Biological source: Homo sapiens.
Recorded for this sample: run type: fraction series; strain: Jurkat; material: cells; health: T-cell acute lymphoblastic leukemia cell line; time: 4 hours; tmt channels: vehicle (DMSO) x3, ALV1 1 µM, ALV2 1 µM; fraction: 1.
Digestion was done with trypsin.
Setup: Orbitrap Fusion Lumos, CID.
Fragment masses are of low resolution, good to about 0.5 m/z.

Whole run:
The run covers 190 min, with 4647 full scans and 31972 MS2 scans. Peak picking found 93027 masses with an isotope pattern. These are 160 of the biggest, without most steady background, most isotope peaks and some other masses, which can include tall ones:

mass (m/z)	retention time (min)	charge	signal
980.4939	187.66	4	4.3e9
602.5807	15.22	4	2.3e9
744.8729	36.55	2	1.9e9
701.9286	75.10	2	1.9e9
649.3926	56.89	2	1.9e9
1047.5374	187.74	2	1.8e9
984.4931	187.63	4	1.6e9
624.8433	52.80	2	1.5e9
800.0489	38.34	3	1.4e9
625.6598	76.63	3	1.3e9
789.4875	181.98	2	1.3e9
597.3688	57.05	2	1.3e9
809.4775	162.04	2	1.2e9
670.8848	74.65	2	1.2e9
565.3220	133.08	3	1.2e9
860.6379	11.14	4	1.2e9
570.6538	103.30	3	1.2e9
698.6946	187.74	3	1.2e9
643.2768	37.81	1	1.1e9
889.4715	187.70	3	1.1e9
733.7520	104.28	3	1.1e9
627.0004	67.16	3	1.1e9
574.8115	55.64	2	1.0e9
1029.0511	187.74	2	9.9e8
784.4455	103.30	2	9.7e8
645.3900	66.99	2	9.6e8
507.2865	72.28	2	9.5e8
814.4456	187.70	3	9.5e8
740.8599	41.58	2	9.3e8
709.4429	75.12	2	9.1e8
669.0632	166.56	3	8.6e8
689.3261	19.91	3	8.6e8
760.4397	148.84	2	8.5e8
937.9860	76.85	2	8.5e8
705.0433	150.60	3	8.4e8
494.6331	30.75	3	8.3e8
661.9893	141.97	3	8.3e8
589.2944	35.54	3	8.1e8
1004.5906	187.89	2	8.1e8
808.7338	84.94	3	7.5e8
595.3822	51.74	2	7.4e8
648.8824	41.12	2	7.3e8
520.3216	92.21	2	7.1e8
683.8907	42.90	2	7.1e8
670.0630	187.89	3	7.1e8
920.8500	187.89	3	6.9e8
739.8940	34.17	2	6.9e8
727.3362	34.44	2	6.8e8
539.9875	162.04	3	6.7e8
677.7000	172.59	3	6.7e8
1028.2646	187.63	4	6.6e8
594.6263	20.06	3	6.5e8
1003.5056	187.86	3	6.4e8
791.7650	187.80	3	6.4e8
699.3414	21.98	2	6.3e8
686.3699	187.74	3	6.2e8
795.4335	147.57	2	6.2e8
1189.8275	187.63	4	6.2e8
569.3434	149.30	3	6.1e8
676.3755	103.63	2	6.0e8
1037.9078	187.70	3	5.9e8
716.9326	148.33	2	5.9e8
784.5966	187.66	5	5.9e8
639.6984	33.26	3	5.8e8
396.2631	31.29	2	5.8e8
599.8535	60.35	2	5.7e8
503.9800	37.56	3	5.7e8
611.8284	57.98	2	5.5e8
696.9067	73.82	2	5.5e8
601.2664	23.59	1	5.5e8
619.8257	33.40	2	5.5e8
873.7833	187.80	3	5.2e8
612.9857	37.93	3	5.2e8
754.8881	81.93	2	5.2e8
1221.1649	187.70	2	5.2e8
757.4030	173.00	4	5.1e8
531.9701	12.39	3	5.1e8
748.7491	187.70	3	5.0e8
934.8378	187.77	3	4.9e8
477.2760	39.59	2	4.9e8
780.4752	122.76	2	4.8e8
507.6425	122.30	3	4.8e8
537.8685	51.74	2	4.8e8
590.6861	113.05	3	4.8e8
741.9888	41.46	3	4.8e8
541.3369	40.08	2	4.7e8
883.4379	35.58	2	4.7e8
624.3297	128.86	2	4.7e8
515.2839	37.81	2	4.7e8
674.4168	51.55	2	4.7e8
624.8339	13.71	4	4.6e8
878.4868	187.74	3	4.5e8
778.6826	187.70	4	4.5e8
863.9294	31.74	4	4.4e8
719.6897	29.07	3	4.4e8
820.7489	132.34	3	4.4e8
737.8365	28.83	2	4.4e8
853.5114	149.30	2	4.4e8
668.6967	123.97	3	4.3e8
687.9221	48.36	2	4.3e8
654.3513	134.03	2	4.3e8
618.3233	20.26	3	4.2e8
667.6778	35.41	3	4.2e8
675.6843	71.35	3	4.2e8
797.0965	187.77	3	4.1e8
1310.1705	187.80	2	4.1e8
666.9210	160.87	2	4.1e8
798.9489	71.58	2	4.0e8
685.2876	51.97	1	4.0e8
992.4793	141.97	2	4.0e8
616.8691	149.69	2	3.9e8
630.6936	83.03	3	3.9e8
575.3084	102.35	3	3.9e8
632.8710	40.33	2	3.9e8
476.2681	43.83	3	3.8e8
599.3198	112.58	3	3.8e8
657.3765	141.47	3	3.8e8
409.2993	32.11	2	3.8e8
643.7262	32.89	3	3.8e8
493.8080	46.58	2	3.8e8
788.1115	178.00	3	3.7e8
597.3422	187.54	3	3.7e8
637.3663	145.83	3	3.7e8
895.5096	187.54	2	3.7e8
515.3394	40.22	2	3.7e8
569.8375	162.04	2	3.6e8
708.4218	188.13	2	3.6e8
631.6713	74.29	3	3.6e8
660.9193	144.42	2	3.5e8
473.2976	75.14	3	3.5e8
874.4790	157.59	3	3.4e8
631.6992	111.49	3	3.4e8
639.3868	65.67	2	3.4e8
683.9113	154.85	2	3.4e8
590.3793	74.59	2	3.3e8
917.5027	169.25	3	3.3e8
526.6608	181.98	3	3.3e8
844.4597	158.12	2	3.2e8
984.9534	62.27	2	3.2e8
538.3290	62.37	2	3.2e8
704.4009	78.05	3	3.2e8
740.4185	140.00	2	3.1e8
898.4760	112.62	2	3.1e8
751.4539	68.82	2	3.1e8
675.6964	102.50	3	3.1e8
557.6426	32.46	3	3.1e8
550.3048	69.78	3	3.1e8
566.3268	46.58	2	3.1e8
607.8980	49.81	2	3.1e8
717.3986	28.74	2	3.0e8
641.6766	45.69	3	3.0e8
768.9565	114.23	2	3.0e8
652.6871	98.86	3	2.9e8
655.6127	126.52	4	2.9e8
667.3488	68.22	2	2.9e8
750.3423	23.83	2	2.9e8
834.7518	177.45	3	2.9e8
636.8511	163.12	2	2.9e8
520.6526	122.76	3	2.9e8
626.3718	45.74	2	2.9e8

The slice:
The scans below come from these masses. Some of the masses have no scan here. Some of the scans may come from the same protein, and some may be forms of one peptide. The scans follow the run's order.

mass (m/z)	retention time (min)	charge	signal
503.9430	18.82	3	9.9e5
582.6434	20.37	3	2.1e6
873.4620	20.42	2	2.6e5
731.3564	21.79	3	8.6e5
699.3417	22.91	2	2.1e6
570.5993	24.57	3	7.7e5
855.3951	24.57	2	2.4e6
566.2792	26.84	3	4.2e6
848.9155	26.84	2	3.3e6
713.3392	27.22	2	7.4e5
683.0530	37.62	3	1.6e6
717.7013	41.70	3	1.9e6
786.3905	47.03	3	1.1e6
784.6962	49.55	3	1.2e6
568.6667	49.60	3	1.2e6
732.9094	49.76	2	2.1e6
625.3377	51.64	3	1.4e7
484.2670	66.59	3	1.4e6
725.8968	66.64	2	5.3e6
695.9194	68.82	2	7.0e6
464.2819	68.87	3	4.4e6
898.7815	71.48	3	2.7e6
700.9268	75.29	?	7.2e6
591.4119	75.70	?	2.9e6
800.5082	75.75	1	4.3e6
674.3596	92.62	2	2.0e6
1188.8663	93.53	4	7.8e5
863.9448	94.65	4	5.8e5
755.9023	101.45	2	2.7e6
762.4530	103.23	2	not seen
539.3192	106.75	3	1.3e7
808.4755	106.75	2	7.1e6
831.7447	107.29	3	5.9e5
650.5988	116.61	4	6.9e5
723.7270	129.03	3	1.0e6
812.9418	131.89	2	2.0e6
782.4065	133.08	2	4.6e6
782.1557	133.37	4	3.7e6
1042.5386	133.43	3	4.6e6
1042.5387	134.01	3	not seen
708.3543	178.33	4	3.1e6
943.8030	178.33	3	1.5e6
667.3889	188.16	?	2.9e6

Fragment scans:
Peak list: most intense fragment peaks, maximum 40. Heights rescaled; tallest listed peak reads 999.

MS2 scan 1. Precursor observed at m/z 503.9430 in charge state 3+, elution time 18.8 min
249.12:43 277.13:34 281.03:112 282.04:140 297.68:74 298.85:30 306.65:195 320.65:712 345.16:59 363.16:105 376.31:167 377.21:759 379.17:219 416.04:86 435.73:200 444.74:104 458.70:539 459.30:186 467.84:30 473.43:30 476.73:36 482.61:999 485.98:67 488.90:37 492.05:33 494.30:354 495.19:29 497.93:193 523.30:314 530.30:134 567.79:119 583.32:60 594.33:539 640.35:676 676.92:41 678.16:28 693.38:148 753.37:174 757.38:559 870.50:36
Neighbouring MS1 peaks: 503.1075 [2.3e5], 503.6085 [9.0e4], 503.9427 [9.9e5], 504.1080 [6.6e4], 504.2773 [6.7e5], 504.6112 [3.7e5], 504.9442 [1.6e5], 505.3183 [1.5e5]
Annotated peaks:
376.31 → y1 +K(tmt)
523.30 → y2 +M(ox)
594.33 → y3 +A
297.68 → y3 2+
757.38 → y4 +Y
379.17 → y4 2+
870.50 → y5 +I
435.73 → y5 2+
583.32 → y8 2+ +TGH
345.16 → b1 +(tmt)-D
640.35 → b4 +TGH
320.65 → b4 2+
753.37 → b5 +I
377.21 → b5 2+
458.70 → b6 2+ +Y
494.30 → b7 2+ +A
567.79 → b8 2+ +M(ox)
497.93 → precursor-H2O 3+
Suggested sequence: (tmt)-DTGHIYAM(ox)K(tmt)
Reliability: 0.99

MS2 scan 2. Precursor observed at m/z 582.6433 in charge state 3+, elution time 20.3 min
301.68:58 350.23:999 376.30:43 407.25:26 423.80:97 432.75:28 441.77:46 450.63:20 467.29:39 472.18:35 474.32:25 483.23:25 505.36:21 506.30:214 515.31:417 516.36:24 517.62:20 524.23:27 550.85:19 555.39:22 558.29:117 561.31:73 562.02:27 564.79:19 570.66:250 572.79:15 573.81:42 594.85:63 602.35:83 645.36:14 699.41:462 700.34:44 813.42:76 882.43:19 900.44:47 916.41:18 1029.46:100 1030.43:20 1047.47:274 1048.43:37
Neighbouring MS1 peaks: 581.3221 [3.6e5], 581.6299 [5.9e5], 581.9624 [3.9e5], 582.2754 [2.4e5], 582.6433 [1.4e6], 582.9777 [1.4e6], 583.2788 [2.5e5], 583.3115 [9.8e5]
Annotated peaks:
376.30 → y1 +K(tmt)
505.36 → y2 +E
602.35 → y3 +P
301.68 → y3 2+
699.41 → y4 +P
350.23 → y4 2+
423.80 → y5 2+ +M(ox)
467.29 → y6 2+ +S
594.85 → y9 2+ +PGT
558.29 → b4
813.42 → b7 +PGT
407.25 → b7 2+
900.44 → b8 +S
1047.47 → b9 +M(ox)
524.23 → b9 2+
441.77 → b8-H2O 2+
1029.46 → b9-H2O
515.31 → b9-H2O 2+
700.34 → y4 M+1
1030.43 → b9-H2O M+1
1048.43 → b9 M+1
Suggested sequence: (tmt)-AAGEPGTSM(ox)PPEK(tmt)
Reliability: 0.99

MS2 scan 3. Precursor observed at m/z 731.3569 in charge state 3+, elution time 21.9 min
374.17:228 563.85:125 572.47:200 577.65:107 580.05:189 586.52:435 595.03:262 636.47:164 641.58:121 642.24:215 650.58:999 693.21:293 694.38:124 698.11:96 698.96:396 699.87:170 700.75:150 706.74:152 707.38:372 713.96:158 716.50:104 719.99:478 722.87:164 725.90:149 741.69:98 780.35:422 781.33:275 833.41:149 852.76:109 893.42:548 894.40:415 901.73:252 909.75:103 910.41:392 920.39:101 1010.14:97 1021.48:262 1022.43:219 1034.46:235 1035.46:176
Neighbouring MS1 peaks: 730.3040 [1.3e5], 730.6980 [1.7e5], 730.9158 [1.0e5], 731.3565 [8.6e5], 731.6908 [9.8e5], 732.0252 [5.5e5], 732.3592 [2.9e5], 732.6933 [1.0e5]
Annotated peaks:
374.17 → y3 +QAR
693.21 → y6 +GFD
780.35 → y7 +S
893.42 → y8 +L
1021.48 → y9 +Q
580.05 → y10 2+ +H
833.41 → b6
920.39 → b7 +S
1034.46 → b8 +N
586.52 → b9 2+ +H
650.58 → b10 2+ +Q
706.74 → b11 2+ +L
910.41 → b15 2+
694.38 → y6 M+1
781.33 → y7 M+1
1035.46 → b8 M+1
Suggested sequence: (tmt)-ESSNSVSNHQLSGFDQAR
Reliability: 0.99

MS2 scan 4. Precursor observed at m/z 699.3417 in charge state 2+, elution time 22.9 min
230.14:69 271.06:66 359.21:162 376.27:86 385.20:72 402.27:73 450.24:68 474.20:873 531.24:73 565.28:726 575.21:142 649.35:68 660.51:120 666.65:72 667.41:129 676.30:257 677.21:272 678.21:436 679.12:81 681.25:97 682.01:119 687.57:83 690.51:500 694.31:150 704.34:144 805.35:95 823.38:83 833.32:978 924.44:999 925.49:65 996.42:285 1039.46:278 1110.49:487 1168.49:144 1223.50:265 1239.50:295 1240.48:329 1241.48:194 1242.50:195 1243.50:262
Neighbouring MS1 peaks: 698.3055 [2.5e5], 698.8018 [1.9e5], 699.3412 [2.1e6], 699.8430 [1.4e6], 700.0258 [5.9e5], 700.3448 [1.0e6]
Annotated peaks:
402.27 → y3 +NLR
565.28 → y4 +Y
694.31 → y5 +E
823.38 → y6 +E
924.44 → y7 +T
1039.46 → y8 +D
359.21 → b1 +(tmt)-E
474.20 → b2 +D
575.21 → b3 +T
704.34 → b4 +E
833.32 → b5 +E
996.42 → b6 +Y
1110.49 → b7 +N
1223.50 → b8 +L
271.06 → y2-NH3
385.20 → y3-NH3
677.21 → y5-NH3
676.30 → y5-H2O or a4
805.35 → y6-H2O or a5
690.51 → precursor-H2O 2+
925.49 → y7 M+1
Suggested sequence: (tmt)-EDTEEYNLR
Reliability: 0.99

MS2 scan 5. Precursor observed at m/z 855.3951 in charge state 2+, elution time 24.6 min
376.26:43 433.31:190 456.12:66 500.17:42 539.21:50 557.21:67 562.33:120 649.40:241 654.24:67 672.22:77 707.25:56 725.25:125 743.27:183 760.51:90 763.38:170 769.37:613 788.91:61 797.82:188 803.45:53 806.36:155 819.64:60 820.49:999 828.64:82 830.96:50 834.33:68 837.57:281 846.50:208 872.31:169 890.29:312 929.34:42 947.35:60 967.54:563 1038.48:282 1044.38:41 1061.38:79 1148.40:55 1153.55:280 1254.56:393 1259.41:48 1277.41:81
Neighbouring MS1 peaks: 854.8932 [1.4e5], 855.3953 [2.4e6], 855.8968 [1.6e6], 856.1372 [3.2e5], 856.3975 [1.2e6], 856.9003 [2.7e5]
Annotated peaks:
376.26 → y1 +K(tmt)
433.31 → y2 +G
562.33 → y3 +E
649.40 → y4 +S
763.38 → y5 +N
820.49 → y6 +G
967.54 → y7 +F
1038.48 → y8 +A
1153.55 → y9 +D
1254.56 → y10 +T
769.37 → y13 2+ +PGE
797.82 → y14 2+ +G
456.12 → b5
557.21 → b6 +T
672.22 → b7 +D
743.27 → b8 +A
890.29 → b9 +F
947.35 → b10 +G
1061.38 → b11 +N
1148.40 → b12 +S
1277.41 → b13 +E
803.45 → y6-NH3
760.51 → y13-H2O 2+
788.91 → y14-H2O 2+
539.21 → b6-H2O
654.24 → b7-H2O
725.25 → b8-H2O
872.31 → b9-H2O
929.34 → b10-H2O
1044.38 → b11-NH3
1259.41 → b13-H2O
846.50 → precursor-H2O 2+
Suggested sequence: DGPGETDAFGNSEGK(tmt)
Reliability: 0.99

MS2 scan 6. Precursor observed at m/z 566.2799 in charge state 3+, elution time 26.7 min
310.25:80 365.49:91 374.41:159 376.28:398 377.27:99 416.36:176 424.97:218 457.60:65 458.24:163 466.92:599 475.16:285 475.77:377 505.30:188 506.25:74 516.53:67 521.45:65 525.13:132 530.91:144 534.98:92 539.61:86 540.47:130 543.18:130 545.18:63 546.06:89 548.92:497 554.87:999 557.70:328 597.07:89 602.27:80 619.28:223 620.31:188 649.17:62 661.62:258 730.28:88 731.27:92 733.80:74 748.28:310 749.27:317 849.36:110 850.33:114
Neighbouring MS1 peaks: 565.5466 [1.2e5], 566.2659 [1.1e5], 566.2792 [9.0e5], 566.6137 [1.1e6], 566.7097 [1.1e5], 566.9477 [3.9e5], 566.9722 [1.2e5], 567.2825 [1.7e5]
Annotated peaks:
376.28 → y1 +K(tmt)
505.30 → y2 +E
619.28 → y3 +N
310.25 → y3 2+
475.16 → y6 2+ +TTQ
525.13 → y7 2+ +V
649.17 → b5
748.28 → b6 +V
849.36 → b7 +T
597.07 → b10 2+ +TQN
602.27 → y3-NH3
731.27 → b6-NH3
530.91 → b9-H2O 2+
374.41 → y4 2+ or b6 2+
424.97 → y5 2+ or b7 2+
730.28 → b6-H2O or y4-NH3
377.27 → y1 M+1
506.25 → y2 M+1
Suggested sequence: QDFEEVTTQNEK(tmt)
Reliability: 0.99

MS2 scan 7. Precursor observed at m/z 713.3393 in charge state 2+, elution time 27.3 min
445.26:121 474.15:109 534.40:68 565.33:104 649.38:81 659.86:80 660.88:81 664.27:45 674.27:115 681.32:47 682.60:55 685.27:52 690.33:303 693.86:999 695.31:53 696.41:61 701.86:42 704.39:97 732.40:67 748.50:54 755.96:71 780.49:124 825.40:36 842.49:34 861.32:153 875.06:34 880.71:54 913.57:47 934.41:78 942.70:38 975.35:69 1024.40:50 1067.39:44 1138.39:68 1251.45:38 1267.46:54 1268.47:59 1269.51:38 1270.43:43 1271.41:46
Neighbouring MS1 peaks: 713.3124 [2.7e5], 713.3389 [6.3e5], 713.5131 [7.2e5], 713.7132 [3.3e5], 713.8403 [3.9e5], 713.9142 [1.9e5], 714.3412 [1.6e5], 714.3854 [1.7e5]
Relative to scan 4, the neutral mass is about 28.00 Da heavier. Recurring here: scan 4's b2, y4 and y5. Shifted by that mass: scan 4's b4 to 732.40, b5 to 861.32, b6 to 1024.40, b7 to 1138.39, b8 to 1251.45.
Annotated peaks:
565.33 → y4
693.86 → y5 +E
1067.39 → y8 +DT(fo)E
534.40 → y8 2+
474.15 → b2 +(tmt)-ED
732.40 → b4 +T(fo)E
861.32 → b5 +E
1024.40 → b6 +Y
1138.39 → b7 +N
1251.45 → b8 +L
934.41 → y7-H2O
704.39 → precursor-H2O 2+
Suggested sequence: (tmt)-EDT(fo)EEYNLR
Reliability: 0.85

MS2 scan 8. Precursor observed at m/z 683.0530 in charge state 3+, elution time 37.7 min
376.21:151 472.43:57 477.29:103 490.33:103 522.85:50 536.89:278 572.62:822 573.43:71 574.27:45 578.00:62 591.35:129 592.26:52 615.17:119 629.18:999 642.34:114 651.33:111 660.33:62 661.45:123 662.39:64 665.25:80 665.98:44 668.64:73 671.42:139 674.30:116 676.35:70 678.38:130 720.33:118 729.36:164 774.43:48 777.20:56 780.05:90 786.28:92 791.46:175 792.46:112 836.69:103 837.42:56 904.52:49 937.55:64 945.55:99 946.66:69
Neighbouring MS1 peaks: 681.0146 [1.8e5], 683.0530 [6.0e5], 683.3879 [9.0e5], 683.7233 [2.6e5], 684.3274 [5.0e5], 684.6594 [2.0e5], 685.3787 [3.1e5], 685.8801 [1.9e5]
Annotated peaks:
376.21 → y1 +K(tmt)
477.29 → y2 +T
591.35 → y3 +N
678.38 → y4 +S
791.46 → y5 +L
904.52 → y6 +I
472.43 → b7 2+
536.89 → b8 2+ +E
572.62 → b9 2+ +A
629.18 → b10 2+ +I
729.36 → b12 2+ +LS
786.28 → b13 2+ +N
836.69 → b14 2+ +T
660.33 → y4-H2O
661.45 → y4-NH3
774.43 → y5-NH3
592.26 → y3 M+1
662.39 → y4-NH3 M+1
792.46 → y5 M+1
Suggested sequence: (tmt)-TVSTTSHEAILSNTK(tmt)
Reliability: 0.99

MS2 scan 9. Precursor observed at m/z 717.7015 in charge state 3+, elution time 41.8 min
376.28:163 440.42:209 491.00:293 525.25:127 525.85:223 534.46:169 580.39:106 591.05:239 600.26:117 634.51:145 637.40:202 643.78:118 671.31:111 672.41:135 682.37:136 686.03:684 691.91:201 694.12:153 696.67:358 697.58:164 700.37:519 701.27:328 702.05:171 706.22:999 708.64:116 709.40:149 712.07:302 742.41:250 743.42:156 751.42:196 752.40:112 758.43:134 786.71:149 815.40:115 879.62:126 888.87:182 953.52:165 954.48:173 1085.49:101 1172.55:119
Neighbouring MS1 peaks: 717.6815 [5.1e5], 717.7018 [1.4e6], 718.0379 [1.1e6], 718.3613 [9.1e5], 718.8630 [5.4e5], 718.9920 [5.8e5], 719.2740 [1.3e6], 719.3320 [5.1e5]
Annotated peaks:
376.28 → y1 +K(tmt)
580.39 → y3 +GF
637.40 → y4 +G
751.42 → y5 +N
953.52 → y7 +SD
671.31 → b5
742.41 → b6 +A
440.42 → b7 2+ +H
491.00 → b8 2+ +T
534.46 → b9 2+ +S
786.71 → b14 2+
888.87 → b16 2+ +GF
525.25 → b9-H2O 2+
591.05 → b10-H2O 2+
634.51 → b11-H2O 2+
691.91 → b12-H2O 2+
879.62 → b7 or b16-H2O 2+
712.07 → precursor-H2O 3+
743.42 → b6 M+1
752.40 → y5 M+1
Suggested sequence: (tmt)-APSSVAHTSMSDNGGFK(tmt)
Reliability: 0.99

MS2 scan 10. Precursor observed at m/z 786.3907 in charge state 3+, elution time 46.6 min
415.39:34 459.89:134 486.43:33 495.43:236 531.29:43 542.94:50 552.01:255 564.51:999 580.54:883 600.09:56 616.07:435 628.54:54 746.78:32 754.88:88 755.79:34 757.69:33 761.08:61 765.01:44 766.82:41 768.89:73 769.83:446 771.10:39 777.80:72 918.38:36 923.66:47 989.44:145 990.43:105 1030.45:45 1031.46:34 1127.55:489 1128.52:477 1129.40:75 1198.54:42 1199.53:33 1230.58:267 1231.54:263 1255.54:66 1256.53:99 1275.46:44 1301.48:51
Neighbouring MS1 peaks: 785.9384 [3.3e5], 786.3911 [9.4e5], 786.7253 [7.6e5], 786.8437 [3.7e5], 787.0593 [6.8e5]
Annotated peaks: no ion series assigned
Suggested sequence: no confident match

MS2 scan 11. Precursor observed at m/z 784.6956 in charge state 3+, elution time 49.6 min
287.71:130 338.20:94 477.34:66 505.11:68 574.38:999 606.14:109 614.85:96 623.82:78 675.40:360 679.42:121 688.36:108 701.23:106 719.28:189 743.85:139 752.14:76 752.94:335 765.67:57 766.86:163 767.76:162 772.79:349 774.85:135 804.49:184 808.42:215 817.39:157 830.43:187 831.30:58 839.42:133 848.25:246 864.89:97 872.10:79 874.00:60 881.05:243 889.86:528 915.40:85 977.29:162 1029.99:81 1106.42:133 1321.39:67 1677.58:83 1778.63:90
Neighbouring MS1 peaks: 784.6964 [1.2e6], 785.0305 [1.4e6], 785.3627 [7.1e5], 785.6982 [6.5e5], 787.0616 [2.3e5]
Annotated peaks:
477.34 → y2 +TK(tmt)
574.38 → y3 +P
287.71 → y3 2+
675.40 → y4 +T
338.20 → y4 2+
804.49 → y5 +E
623.82 → y9 2+
688.36 → y10 2+ +E
752.94 → y11 2+ +E
817.39 → y12 2+ +E
874.00 → y13 2+ +L
505.11 → b4
606.14 → b5 +T
719.28 → b6 +L
848.25 → b7 +E
977.29 → b8 +E
1106.42 → b9 +E
1321.39 → b11 +NT
774.85 → b13 2+ +NL
1677.58 → b14 +E
839.42 → b14 2+
1778.63 → b15 +T
889.86 → b15 2+
614.85 → y9-H2O 2+
679.42 → y10-H2O 2+
743.85 → y11-H2O 2+
808.42 → y12-H2O 2+
864.89 → y13-H2O 2+
915.40 → y14-H2O 2+
1029.99 → y16-H2O 2+
701.23 → b6-H2O
765.67 → b13-H2O 2+
881.05 → b15-H2O 2+
830.43 → b14-H2O 2+ or b7-H2O
Suggested sequence: DC(cam)NDTLEEENTNLETPTK(tmt)
Reliability: 0.99

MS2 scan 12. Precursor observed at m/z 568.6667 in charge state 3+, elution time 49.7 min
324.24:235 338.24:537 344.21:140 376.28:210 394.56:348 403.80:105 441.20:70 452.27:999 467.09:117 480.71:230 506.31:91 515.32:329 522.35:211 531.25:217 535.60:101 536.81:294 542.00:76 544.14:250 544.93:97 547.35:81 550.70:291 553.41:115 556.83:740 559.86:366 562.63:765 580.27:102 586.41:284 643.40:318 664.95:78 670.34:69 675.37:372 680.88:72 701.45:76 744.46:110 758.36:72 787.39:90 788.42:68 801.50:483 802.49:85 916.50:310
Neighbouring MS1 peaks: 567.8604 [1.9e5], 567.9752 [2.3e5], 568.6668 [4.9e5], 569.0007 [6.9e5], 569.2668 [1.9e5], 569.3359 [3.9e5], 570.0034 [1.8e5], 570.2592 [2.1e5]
Annotated peaks:
376.28 → y1 +K(tmt)
586.41 → y3 +PL
643.40 → y4 +G
744.46 → y5 +T
801.50 → y6 +G
916.50 → y7 +N(deam)
515.32 → y8 2+ +L
680.88 → y11 2+ +PPH
344.21 → b1 +(tmt)-N
441.20 → b2 +P
675.37 → b4 +PH
338.24 → b4 2+
452.27 → b6 2+ +LN(deam)
480.71 → b7 2+ +G
531.25 → b8 2+ +T
559.86 → b9 2+ +G
664.95 → b11 2+ +PL
506.31 → y8-H2O 2+
522.35 → b8-H2O 2+
562.63 → precursor-H2O 3+
802.49 → y6 M+1
Suggested sequence: (tmt)-NPPHLN(deam)GTGPLK(tmt)
Reliability: 0.99

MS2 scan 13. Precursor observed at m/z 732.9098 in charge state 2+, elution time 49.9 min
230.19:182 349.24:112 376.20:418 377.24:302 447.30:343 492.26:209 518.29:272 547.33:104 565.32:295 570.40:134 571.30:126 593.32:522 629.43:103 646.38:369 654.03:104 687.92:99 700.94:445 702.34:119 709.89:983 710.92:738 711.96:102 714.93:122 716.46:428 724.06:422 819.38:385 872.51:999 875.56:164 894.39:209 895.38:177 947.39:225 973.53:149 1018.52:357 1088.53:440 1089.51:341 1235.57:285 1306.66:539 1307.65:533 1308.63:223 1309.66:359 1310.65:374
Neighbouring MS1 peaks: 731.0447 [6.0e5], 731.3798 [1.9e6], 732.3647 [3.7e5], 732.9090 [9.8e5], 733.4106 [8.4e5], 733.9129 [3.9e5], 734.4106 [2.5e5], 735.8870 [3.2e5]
Annotated peaks:
376.20 → y1 +K(tmt)
447.30 → y2 +A
518.29 → y3 +A
646.38 → y4 +Q
872.51 → y6 +PE
973.53 → y7 +T
1088.53 → y8 +S(fo)
492.26 → b2 +(tmt)-FS(fo)
593.32 → b3 +T
819.38 → b5 +PE
947.39 → b6 +Q
1018.52 → b7 +A
629.43 → y4-NH3
349.24 → a1
565.32 → a3
724.06 → precursor-H2O 2+
Suggested sequence: (tmt)-FS(fo)TPEQAAK(tmt)
Reliability: 0.90

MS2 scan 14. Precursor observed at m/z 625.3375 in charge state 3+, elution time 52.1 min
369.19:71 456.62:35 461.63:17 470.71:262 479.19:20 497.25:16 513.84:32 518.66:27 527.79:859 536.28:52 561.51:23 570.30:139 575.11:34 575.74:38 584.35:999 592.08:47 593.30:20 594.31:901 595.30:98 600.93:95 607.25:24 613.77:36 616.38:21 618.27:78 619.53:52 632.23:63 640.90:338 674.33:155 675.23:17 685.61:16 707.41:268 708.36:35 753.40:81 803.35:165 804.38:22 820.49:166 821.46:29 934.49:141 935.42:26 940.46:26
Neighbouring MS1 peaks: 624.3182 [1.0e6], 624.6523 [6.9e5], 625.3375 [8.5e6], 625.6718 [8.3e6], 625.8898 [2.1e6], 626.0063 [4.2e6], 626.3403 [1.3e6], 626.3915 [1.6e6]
Annotated peaks:
369.19 → y3 +PPR
497.25 → y4 +Q
594.31 → y5 +P
707.41 → y6 +L
820.49 → y7 +L
934.49 → y8 +N
536.28 → y9 2+ +H
600.93 → y10 2+ +E
674.33 → b4
803.35 → b5 +E
940.46 → b6 +H
470.71 → b6 2+
527.79 → b7 2+ +N
584.35 → b8 2+ +L
640.90 → b9 2+ +L
753.40 → b11 2+ +PQ
595.30 → y5 M+1
675.23 → b4 M+1
708.36 → y6 M+1
804.38 → b5 M+1
821.46 → y7 M+1
935.42 → y8 M+1
Suggested sequence: (tmt)-EVSEEHNLLPQPPR
Reliability: 0.99

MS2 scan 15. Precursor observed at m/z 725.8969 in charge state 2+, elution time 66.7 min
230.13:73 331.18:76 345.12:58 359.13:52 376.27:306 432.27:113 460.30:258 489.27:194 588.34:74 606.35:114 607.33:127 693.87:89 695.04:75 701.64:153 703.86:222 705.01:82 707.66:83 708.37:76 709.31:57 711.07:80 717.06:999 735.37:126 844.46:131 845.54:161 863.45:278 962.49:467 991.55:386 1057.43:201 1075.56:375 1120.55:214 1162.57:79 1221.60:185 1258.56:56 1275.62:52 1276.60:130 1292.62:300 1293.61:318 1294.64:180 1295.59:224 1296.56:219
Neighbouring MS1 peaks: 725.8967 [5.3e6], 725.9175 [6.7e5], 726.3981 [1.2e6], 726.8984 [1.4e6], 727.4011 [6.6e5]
Annotated peaks:
376.27 → y3 +SNR
489.27 → y4 +L
588.34 → y5 +V
844.46 → y7 +QQ
991.55 → y8 +F
1120.55 → y9 +E
331.18 → b1 +(tmt)-T
460.30 → b2 +E
607.33 → b3 +F
735.37 → b4 +Q
863.45 → b5 +Q
962.49 → b6 +V
1075.56 → b7 +L
1162.57 → b8 +S
1276.60 → b9 +N
359.13 → y3-NH3
845.54 → b5-H2O
1258.56 → b9-H2O
432.27 → a2
717.06 → precursor-H2O 2+
Suggested sequence: (tmt)-TEFQQVLSNR
Reliability: 0.99

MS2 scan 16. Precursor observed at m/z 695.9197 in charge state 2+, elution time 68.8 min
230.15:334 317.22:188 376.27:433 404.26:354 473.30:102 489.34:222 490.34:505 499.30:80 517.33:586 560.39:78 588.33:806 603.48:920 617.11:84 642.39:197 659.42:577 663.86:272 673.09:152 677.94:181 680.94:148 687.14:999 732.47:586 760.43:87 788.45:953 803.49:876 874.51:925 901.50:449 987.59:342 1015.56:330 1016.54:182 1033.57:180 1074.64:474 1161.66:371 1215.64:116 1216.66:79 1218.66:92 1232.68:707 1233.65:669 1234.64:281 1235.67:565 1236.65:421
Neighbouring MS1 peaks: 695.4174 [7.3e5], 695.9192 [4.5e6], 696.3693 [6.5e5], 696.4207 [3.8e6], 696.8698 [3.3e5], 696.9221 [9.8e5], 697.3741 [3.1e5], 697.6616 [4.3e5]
Annotated peaks:
490.34 → y2 +NK(tmt)
603.48 → y3 +L
732.47 → y4 +E
803.49 → y5 +A
874.51 → y6 +A
987.59 → y7 +L
1074.64 → y8 +S
317.22 → b1 +(tmt)-S
404.26 → b2 +S
517.33 → b3 +L
588.33 → b4 +A
659.42 → b5 +A
788.45 → b6 +E
901.50 → b7 +L
1015.56 → b8 +N
473.30 → y2-NH3
499.30 → b3-H2O
642.39 → b5-NH3
489.34 → a3
560.39 → a4
760.43 → a6
376.27 → y1 or a2
687.14 → precursor-H2O 2+
1016.54 → b8 M+1
Suggested sequence: (tmt)-SSLAAELNK(tmt)
Reliability: 0.99

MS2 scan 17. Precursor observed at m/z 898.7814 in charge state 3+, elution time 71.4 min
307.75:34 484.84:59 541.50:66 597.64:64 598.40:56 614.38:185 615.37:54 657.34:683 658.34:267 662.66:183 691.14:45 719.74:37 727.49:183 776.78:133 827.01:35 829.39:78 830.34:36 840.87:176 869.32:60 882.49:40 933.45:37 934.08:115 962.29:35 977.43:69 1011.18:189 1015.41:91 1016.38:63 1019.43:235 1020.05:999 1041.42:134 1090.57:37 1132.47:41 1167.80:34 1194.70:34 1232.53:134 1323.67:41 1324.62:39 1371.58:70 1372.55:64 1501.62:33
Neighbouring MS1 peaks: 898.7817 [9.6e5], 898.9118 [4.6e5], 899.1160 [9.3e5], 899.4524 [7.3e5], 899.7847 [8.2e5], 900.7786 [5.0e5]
Annotated peaks:
657.34 → y6
829.39 → y8 +GD
1015.41 → y10 +GE
1371.58 → y14
1041.42 → y20 2+
614.38 → b3 +(tmt)-LRD
307.75 → b3 2+
484.84 → b6 2+ +PQE
541.50 → b7 2+ +L
1194.70 → b8 +L
1323.67 → b9 +E
662.66 → b9 2+
776.78 → b12 2+ +GGN
840.87 → b13 2+ +Q
933.45 → b15 2+ +GE
1019.43 → b17 2+ +GD
1232.53 → b21 2+
615.37 → b3 M+1
658.34 → y6 M+1
830.34 → y8 M+1
1016.38 → y10 M+1
1324.62 → b9 M+1
1372.55 → y14 M+1
Suggested sequence: (tmt)-LRDPQELLEGGNQGEGDPQAEGR
Reliability: 0.99

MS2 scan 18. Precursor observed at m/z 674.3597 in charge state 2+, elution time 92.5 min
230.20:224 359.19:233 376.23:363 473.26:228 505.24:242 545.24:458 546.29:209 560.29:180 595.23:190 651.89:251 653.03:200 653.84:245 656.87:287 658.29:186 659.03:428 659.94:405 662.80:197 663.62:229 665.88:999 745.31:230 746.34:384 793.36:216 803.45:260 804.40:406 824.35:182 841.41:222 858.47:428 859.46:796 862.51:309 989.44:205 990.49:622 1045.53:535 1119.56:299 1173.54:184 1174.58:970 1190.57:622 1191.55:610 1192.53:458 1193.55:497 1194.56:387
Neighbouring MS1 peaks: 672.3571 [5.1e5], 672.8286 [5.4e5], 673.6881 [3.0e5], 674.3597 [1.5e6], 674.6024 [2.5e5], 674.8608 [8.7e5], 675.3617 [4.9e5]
Annotated peaks:
803.45 → y6
989.44 → y8 +GE
359.19 → b1 +(tmt)-E
545.24 → b3 +GE
658.29 → b4 +L
745.31 → b5 +S
858.47 → b6 +L
1173.54 → b8 +WE
473.26 → y3-NH3
546.29 → b3 M+1
Suggested sequence: (tmt)-EGELSLWER
Reliability: 0.99

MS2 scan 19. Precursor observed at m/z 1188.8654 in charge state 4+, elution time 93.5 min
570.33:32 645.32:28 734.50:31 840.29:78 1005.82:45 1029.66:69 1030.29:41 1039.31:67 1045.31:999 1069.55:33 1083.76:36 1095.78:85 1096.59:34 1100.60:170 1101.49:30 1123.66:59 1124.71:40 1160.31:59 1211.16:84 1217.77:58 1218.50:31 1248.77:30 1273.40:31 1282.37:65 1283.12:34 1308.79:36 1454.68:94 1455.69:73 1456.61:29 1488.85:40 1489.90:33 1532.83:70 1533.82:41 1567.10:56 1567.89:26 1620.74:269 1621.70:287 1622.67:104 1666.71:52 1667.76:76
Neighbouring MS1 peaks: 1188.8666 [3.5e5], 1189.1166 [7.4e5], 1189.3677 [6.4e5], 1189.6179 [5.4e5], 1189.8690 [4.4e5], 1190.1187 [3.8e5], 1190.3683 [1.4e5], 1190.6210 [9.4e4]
Annotated peaks:
1123.66 → y9
1454.68 → y12 +SED
1666.71 → y14 +PD
1217.77 → y19 2+
1282.37 → y20 2+ +E
1567.10 → y23 2+ +PK(tmt)D
1045.31 → y23 3+
645.32 → b5
1620.74 → b14
1095.78 → b17 2+ +PK(tmt)D
1308.79 → b21 2+
1100.60 → b25 3+
1124.71 → y9 M+1
1455.69 → y12 M+1
1621.70 → b14 M+1
Suggested sequence: (tmt)-SGSALLQSQSSTEDPK(tmt)DEPAELK(tmt)PDSEDLSSQSSASK(tmt)
Reliability: 0.90

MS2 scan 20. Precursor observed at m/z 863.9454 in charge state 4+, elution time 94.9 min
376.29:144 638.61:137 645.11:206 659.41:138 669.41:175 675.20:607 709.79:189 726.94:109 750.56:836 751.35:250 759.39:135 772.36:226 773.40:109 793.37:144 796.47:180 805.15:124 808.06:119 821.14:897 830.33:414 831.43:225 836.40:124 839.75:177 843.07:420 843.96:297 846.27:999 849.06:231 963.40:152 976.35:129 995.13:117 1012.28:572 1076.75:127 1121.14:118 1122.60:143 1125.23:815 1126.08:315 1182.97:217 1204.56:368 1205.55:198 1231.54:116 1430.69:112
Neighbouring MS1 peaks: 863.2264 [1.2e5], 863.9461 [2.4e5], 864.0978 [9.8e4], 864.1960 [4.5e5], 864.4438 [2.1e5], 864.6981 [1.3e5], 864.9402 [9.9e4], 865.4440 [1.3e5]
Annotated peaks:
376.29 → y1 +K(tmt)
659.41 → y4 +PVS
976.35 → y7 +MVS
796.47 → y12 2+
963.40 → y15 2+ +C(cam)SS
1012.28 → y16 2+ +P
675.20 → y16 3+
1076.75 → y17 2+ +E
1125.23 → y18 2+ +P
750.56 → y18 3+
1182.97 → y19 2+ +D
846.27 → y21 3+ +AT
759.39 → b5
830.33 → b6 +A
1204.56 → b10
1430.69 → b12 +PE
831.43 → b6 M+1
1205.55 → b10 M+1
Suggested sequence: (tmt)-DTSLLASATDPEPC(cam)SSPHRPQMVSPVSK(tmt)
Reliability: 0.99

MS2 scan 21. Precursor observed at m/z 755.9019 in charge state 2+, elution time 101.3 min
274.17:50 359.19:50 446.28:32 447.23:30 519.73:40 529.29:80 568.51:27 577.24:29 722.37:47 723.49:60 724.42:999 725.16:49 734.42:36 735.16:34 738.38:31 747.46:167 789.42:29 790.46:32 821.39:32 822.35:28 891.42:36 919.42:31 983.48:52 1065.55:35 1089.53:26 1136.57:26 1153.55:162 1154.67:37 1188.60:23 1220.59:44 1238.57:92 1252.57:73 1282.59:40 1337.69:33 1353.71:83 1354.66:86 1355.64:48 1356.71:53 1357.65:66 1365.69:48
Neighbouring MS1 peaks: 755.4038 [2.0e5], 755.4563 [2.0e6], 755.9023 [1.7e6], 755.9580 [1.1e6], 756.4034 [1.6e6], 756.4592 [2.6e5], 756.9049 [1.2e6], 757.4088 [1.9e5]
Annotated peaks:
274.17 → y2 +VR
789.42 → y7
1065.55 → y9 +FE
359.19 → b1 +(tmt)-E
446.28 → b2 +S
722.37 → b4 +FE
821.39 → b5 +V
Suggested sequence: (tmt)-ESFEVSLSEVR
Reliability: 0.90

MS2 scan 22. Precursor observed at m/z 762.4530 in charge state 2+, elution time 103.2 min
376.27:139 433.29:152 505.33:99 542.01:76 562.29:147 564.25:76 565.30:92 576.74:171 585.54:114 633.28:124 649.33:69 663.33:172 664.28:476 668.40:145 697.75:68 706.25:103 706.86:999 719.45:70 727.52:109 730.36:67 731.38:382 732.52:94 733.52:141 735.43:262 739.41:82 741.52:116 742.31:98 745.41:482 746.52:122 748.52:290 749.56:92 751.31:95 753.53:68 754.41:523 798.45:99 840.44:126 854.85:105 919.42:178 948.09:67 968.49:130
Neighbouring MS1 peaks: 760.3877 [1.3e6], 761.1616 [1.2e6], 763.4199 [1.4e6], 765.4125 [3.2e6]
Annotated peaks: no ion series assigned
Suggested sequence: unassigned

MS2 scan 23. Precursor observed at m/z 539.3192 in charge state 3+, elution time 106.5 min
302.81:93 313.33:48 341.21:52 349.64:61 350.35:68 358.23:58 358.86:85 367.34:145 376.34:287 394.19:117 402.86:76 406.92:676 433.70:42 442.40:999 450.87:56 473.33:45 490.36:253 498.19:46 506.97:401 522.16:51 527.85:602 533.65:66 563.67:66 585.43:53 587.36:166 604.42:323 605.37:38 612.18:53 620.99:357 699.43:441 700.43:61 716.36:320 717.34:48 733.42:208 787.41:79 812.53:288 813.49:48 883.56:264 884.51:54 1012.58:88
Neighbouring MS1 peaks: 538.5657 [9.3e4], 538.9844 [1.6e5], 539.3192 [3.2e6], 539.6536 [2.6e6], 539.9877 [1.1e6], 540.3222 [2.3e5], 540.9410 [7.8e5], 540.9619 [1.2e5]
Annotated peaks:
376.34 → y1 +K(tmt)
490.36 → y2 +N
604.42 → y3 +N
302.81 → y3 2+
733.42 → y4 +E
367.34 → y4 2+
402.86 → y5 2+ +A
585.43 → b3 +(tmt)-ELL
699.43 → b4 +N
812.53 → b5 +L
406.92 → b5 2+
883.56 → b6 +A
442.40 → b6 2+
1012.58 → b7 +E
506.97 → b7 2+
620.99 → b9 2+ +NN
473.33 → y2-NH3
587.36 → y3-NH3
716.36 → y4-NH3
787.41 → y5-NH3
394.19 → y5-NH3 2+ or y5-H2O 2+
605.37 → y3 M+1
700.43 → b4 M+1
717.34 → y4-NH3 M+1
813.49 → b5 M+1
884.51 → b6 M+1
Suggested sequence: (tmt)-ELLNLAENNK(tmt)
Reliability: 0.99

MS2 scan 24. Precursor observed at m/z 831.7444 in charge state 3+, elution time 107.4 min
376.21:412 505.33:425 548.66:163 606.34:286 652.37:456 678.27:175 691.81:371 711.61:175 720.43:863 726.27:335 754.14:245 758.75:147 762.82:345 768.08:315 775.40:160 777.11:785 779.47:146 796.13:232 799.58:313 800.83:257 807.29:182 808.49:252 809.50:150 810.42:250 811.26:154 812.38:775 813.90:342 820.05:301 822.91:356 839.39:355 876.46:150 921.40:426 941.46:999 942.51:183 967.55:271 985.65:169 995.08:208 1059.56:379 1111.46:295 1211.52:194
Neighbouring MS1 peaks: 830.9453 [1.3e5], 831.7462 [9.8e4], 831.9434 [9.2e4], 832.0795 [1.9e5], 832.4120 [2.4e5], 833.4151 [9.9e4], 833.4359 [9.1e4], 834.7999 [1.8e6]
Annotated peaks:
376.21 → y1 +K(tmt)
505.33 → y2 +E
652.37 → y3 +F
812.38 → y4 +C(cam)
941.46 → y5 +E
1111.46 → y7 +GL
726.27 → b4
839.39 → b5 +I
967.55 → b6 +Q
548.66 → b7 2+ +E
1211.52 → b8 +N(deam)
606.34 → b8 2+
691.81 → b10 2+ +GN
720.43 → b11 2+ +G
777.11 → b12 2+ +L
921.40 → b14 2+ +EC(cam)
995.08 → b15 2+ +F
1059.56 → b16 2+ +E
768.08 → b12-H2O 2+
942.51 → y5 M+1
Suggested sequence: (tmt)-HDIMIQEN(deam)GNGLEC(cam)FEK(tmt)
Reliability: 0.90
Also possible: (tmt)-HDIMIQENGN(deam)GLEC(cam)FEK(tmt) (prob. 0.05)
The site of the modification is ambiguous.

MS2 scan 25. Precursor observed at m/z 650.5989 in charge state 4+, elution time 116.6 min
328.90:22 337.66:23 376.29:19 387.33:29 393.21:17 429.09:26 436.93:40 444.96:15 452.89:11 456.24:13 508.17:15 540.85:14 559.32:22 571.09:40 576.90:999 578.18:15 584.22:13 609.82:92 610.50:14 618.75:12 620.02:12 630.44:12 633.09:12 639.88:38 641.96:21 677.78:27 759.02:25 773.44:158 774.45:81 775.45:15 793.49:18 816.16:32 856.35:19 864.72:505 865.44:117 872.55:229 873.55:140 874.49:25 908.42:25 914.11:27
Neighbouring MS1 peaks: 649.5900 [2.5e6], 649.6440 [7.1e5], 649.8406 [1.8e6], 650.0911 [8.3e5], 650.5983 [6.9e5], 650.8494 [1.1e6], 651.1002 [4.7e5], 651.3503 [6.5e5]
Annotated peaks:
759.02 → y10 2+
816.16 → y11 2+ +N
864.72 → y12 2+ +P
576.90 → y12 3+
914.11 → y13 2+ +V
609.82 → y13 3+
773.44 → b5
872.55 → b6 +V
559.32 → b3-H2O
774.45 → b5 M+1
873.55 → b6 M+1
Suggested sequence: (tmt)-FLSPVVPNYDNVHPN(deam)YHK(tmt)
Reliability: 0.85
Also possible: (tmt)-FLSPVVPNYDN(deam)VHPNYHK(tmt) (prob. 0.05)
The site of the modification is ambiguous.

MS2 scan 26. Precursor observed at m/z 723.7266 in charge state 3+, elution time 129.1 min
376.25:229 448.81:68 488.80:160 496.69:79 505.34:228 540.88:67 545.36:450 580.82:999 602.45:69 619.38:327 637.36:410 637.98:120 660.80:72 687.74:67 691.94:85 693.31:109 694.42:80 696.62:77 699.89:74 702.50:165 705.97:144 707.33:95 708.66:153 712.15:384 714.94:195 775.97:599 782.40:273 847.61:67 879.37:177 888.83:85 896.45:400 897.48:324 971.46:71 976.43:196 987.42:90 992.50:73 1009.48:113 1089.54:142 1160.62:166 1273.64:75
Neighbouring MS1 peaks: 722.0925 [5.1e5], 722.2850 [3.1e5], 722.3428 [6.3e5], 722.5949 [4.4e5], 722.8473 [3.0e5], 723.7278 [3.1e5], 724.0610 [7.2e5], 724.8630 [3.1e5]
Annotated peaks:
376.25 → y1 +K(tmt)
505.34 → y2 +E
619.38 → y3 +N
782.40 → y4 +Y
896.45 → y5 +N
448.81 → y5 2+
1009.48 → y6 +I
540.88 → y7 2+ +A
976.43 → b7
488.80 → b7 2+
1089.54 → b8 +I
545.36 → b8 2+
1160.62 → b9 +A
580.82 → b9 2+
1273.64 → b10 +I
637.36 → b10 2+
775.97 → b12 2+ +NY
602.45 → y3-NH3
879.37 → y5-NH3
992.50 → y6-NH3
Suggested sequence: (tmt)-C(cam)LTTGDVIAINYNEK(tmt)
Reliability: 0.99

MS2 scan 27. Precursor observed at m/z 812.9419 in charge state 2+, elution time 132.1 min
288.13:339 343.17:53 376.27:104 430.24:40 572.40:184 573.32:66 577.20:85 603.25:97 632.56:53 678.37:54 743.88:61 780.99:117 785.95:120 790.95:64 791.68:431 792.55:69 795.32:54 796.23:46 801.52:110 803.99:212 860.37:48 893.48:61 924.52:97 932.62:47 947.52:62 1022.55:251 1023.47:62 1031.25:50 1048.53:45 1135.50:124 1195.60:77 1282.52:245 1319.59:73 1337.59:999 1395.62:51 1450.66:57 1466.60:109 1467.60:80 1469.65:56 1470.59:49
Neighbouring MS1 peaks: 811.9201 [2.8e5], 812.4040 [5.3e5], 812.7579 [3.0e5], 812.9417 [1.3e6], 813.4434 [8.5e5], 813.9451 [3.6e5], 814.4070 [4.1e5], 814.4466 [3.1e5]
Annotated peaks:
288.13 → y2 +LR
603.25 → y5 +LSD
860.37 → y7 +QE
947.52 → y8 +S
1048.53 → y9 +T
1195.60 → y10 +F
1282.52 → y11 +S
343.17 → b1 +(tmt)-L
430.24 → b2 +S
577.20 → b3 +F
678.37 → b4 +T
893.48 → b6 +SQ
1022.55 → b7 +E
1135.50 → b8 +L
1337.59 → b10 +SD
1450.66 → b11 +L
1319.59 → b10-H2O
803.99 → precursor-H2O 2+
1023.47 → b7 M+1
Suggested sequence: (tmt)-LSFTSQELSDLR
Reliability: 0.99

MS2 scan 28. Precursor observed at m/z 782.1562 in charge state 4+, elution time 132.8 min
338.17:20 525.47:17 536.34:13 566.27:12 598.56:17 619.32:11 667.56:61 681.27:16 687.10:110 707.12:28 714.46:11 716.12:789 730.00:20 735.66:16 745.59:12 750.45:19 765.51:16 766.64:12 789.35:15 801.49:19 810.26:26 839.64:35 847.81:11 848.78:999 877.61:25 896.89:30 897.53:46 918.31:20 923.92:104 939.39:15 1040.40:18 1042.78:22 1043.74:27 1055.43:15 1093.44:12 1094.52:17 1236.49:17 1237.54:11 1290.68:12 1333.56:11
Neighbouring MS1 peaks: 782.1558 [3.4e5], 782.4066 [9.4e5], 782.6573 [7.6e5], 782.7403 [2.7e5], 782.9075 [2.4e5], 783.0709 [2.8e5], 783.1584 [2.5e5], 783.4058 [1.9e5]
Annotated peaks:
810.26 → y6
667.56 → y11 2+
716.12 → y12 2+ +P
877.61 → y15 2+ +PPE
687.10 → b10 2+
848.78 → b13 2+ +PPE
896.89 → b14 2+ +P
1043.74 → b17 2+ +PPV
839.64 → b13-H2O 2+
Suggested sequence: (tmt)-ILPPDQRPPEPPEPPPVTEEDLDYR
Reliability: 0.99

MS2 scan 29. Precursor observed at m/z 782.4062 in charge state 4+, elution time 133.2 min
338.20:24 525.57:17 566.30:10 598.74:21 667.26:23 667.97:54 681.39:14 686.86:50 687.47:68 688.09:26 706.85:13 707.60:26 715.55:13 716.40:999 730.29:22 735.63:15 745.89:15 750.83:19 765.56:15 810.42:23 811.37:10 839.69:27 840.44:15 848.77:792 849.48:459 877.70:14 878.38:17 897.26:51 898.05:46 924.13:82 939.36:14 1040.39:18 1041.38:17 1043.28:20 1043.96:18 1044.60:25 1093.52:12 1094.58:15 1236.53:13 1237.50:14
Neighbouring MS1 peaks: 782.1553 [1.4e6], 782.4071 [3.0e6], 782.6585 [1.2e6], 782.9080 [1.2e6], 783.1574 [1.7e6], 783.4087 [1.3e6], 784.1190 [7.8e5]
Annotated peaks:
338.20 → y2 +YR
810.42 → y6
667.26 → y11 2+
686.86 → b10 2+
848.77 → b13 2+ +PPE
897.26 → b14 2+ +P
839.69 → b13-H2O 2+
811.37 → y6 M+1
Suggested sequence: (tmt)-ILPPDQRPPEPPEPPPVTEEDLDYR selected as M+1
Reliability: 0.98

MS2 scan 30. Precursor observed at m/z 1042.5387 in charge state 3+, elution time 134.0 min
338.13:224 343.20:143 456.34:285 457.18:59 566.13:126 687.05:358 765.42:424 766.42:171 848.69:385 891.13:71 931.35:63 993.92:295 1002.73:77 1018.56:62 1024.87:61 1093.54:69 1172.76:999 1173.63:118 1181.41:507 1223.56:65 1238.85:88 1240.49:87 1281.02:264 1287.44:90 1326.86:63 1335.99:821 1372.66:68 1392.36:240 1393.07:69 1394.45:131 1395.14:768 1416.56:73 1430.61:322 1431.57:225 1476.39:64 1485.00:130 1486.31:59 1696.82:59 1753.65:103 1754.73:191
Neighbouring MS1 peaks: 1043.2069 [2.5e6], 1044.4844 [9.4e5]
Annotated peaks:
338.13 → y2 +YR
566.13 → y4 +LD
1430.61 → y12
1753.65 → y15 +PPE
1181.41 → y20 2+
1238.85 → y21 2+ +D
1287.44 → y22 2+ +P
1335.99 → y23 2+ +P
1392.36 → y24 2+ +L
343.20 → b1 +(tmt)-I
456.34 → b2 +L
765.42 → b5 +PPD
1372.66 → b10
687.05 → b10 2+
848.69 → b13 2+ +PPE
993.92 → b16 2+ +PPP
1223.56 → b20 2+
1281.02 → b21 2+ +D
1395.14 → b23 2+ +LD
1476.39 → b24 2+ +Y
457.18 → b2 M+1
766.42 → b5 M+1
1431.57 → y12 M+1
Suggested sequence: (tmt)-ILPPDQRPPEPPEPPPVTEEDLDYR
Reliability: 0.99

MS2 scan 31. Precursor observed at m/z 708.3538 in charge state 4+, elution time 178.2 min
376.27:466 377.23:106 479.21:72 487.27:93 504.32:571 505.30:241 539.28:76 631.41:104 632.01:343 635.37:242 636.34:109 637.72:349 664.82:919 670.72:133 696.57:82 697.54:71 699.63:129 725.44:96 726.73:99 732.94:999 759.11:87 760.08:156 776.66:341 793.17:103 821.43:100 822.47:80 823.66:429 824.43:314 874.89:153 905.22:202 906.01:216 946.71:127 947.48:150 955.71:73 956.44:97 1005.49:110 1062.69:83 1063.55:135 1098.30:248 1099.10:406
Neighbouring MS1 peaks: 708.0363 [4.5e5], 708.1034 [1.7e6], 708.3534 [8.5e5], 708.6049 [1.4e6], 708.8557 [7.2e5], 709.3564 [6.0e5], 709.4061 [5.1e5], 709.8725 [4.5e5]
Annotated peaks:
376.27 → y1 +K(tmt)
504.32 → y2 +Q
635.37 → y3 +M
821.43 → y5 +DA
637.72 → y14 3+
823.66 → b12 2+
905.22 → b13 2+ +Y
1062.69 → b16 2+ +TVD
1098.30 → b17 2+ +A
487.27 → y2-NH3
946.71 → b14-H2O 2+ or y14-H2O 2+
505.30 → y2 M+1
636.34 → y3 M+1
Suggested sequence: (tmt)-FGNQEDAHEFLQYTVDAMQK(tmt) selected as M+1
Reliability: 0.90
Also possible: (tmt)-FGN(deam)QEDAHEFLQYTVDAMQK(tmt) (prob. 0.05)
Either deamidation, or the instrument picked a heavier isotope.

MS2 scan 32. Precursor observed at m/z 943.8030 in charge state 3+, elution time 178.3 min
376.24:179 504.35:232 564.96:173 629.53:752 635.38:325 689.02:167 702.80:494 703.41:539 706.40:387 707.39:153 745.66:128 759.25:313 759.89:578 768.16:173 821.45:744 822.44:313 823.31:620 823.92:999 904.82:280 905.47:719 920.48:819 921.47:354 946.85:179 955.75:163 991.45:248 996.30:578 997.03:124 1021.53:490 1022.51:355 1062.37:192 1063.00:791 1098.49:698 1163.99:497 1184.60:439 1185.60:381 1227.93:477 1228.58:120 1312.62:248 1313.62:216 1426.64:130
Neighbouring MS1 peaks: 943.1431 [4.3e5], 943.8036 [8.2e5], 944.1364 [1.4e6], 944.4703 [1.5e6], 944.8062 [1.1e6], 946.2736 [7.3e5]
Annotated peaks:
376.24 → y1 +K(tmt)
504.35 → y2 +Q
635.38 → y3 +M
706.40 → y4 +A
821.45 → y5 +D
920.48 → y6 +V
1021.53 → y7 +T
1184.60 → y8 +Y
1312.62 → y9 +Q
991.45 → b7
564.96 → b8 2+ +H
629.53 → b9 2+ +E
702.80 → b10 2+ +F
759.25 → b11 2+ +L
823.31 → b12 2+ +Q
904.82 → b13 2+ +Y
1062.37 → b16 2+ +TVD
1098.49 → b17 2+ +A
1163.99 → b18 2+ +M
1227.93 → b19 2+ +Q
955.75 → y14 2+ or b14 2+
707.39 → y4 M+1
822.44 → y5 M+1
921.47 → y6 M+1
1022.51 → y7 M+1
1185.60 → y8 M+1
1313.62 → y9 M+1
Suggested sequence: (tmt)-FGNQEDAHEFLQYTVDAMQK(tmt)
Reliability: 0.99

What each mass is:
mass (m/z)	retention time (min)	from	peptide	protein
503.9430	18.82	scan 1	(tmt)-DTGHIYAM(ox)K(tmt)	STK38L
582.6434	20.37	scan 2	(tmt)-AAGEPGTSM(ox)PPEK(tmt)	RNF20
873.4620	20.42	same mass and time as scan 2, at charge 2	(tmt)-AAGEPGTSM(ox)PPEK(tmt)	RNF20
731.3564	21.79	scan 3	(tmt)-ESSNSVSNHQLSGFDQAR	HBS1L (or a close relative)
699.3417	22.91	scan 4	(tmt)-EDTEEYNLR	HNRNPA3
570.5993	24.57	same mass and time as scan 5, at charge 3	DGPGETDAFGNSEGK(tmt)	GLS (or a close relative)
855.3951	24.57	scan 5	DGPGETDAFGNSEGK(tmt)	GLS (or a close relative)
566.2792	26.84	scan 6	QDFEEVTTQNEK(tmt)	RNF20
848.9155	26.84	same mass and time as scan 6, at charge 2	QDFEEVTTQNEK(tmt)	RNF20
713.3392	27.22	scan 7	(tmt)-EDT(fo)EEYNLR	HNRNPA3
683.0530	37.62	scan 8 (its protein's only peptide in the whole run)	(tmt)-TVSTTSHEAILSNTK(tmt)	NFATC1 (rests on one peptide)
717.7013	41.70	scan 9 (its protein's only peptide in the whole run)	(tmt)-APSSVAHTSMSDNGGFK(tmt)	TSSC4 (rests on one peptide)
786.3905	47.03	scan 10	unlabelled	-
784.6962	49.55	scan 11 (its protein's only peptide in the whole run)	DC(cam)NDTLEEENTNLETPTK(tmt)	PUS3 (rests on one peptide)
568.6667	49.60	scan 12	(tmt)-NPPHLN(deam)GTGPLK(tmt)	USP42
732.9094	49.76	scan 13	(tmt)-FS(fo)TPEQAAK(tmt)	HNRNPL
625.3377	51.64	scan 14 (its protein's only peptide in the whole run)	(tmt)-EVSEEHNLLPQPPR	POLD2 (rests on one peptide)
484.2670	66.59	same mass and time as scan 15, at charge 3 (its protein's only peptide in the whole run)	(tmt)-TEFQQVLSNR	CENPE (rests on one peptide)
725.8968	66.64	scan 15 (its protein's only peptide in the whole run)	(tmt)-TEFQQVLSNR	CENPE (rests on one peptide)
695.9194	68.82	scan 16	(tmt)-SSLAAELNK(tmt)	CDK13
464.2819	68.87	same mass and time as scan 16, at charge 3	(tmt)-SSLAAELNK(tmt)	CDK13
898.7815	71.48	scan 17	(tmt)-LRDPQELLEGGNQGEGDPQAEGR	PPM1F
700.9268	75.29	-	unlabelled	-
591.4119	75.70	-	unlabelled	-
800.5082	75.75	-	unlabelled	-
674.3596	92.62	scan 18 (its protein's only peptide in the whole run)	(tmt)-EGELSLWER	DHDDS (rests on one peptide)
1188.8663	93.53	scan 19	(tmt)-SGSALLQSQSSTEDPK(tmt)DEPAELK(tmt)PDSEDLSSQSSASK(tmt)	RNF20
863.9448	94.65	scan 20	(tmt)-DTSLLASATDPEPC(cam)SSPHRPQMVSPVSK(tmt)	TMED8
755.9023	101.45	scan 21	(tmt)-ESFEVSLSEVR	HBS1L
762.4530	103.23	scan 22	unlabelled	-
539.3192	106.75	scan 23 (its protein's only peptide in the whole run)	(tmt)-ELLNLAENNK(tmt)	TATDN1 (rests on one peptide)
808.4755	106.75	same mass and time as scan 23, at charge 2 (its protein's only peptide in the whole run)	(tmt)-ELLNLAENNK(tmt)	TATDN1 (rests on one peptide)
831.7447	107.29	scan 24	(tmt)-HDIMIQEN(deam)GNGLEC(cam)FEK(tmt) (site uncertain)	PPAT
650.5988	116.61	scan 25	(tmt)-FLSPVVPNYDNVHPN(deam)YHK(tmt) (site uncertain)	EIF3L
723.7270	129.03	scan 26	(tmt)-C(cam)LTTGDVIAINYNEK(tmt)	UFD1
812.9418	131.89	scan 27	(tmt)-LSFTSQELSDLR	ZNFX1
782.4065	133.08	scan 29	(tmt)-ILPPDQRPPEPPEPPPVTEEDLDYR selected as M+1	CDK13
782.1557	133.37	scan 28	(tmt)-ILPPDQRPPEPPEPPPVTEEDLDYR	CDK13
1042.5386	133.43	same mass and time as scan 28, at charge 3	(tmt)-ILPPDQRPPEPPEPPPVTEEDLDYR	CDK13
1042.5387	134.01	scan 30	(tmt)-ILPPDQRPPEPPEPPPVTEEDLDYR	CDK13
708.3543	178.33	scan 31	(tmt)-FGNQEDAHEFLQYTVDAMQK(tmt) selected as M+1	USP42
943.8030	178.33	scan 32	(tmt)-FGNQEDAHEFLQYTVDAMQK(tmt)	USP42
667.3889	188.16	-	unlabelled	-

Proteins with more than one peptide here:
- Scans 2, 6 and 19: 3 peptides of E3 ubiquitin-protein ligase BRE1A (RNF20, Q5VTR2). These scans cover residues 9-21, 351-362 and 515-551 of its 975 residues.
- Scans 3 and 21: 2 peptides of Isoform 2 of HBS1-like protein (HBS1L, Q9Y450-2). These scans cover residues 63-80 and 472-482 of its 632 residues. 1 of the peptides could also come from a close relative.
- Scans 12, 31 and 32: 2 peptides of Ubiquitin carboxyl-terminal hydrolase 42 (USP42, Q9H9J4). These scans cover residues 192-211 and 463-474 of its 1324 residues.
- Scans 16, 28, 29 and 30: 2 peptides of Cyclin-dependent kinase 13 (CDK13, Q14004). These scans cover residues 447-455 and 1254-1278 of its 1512 residues.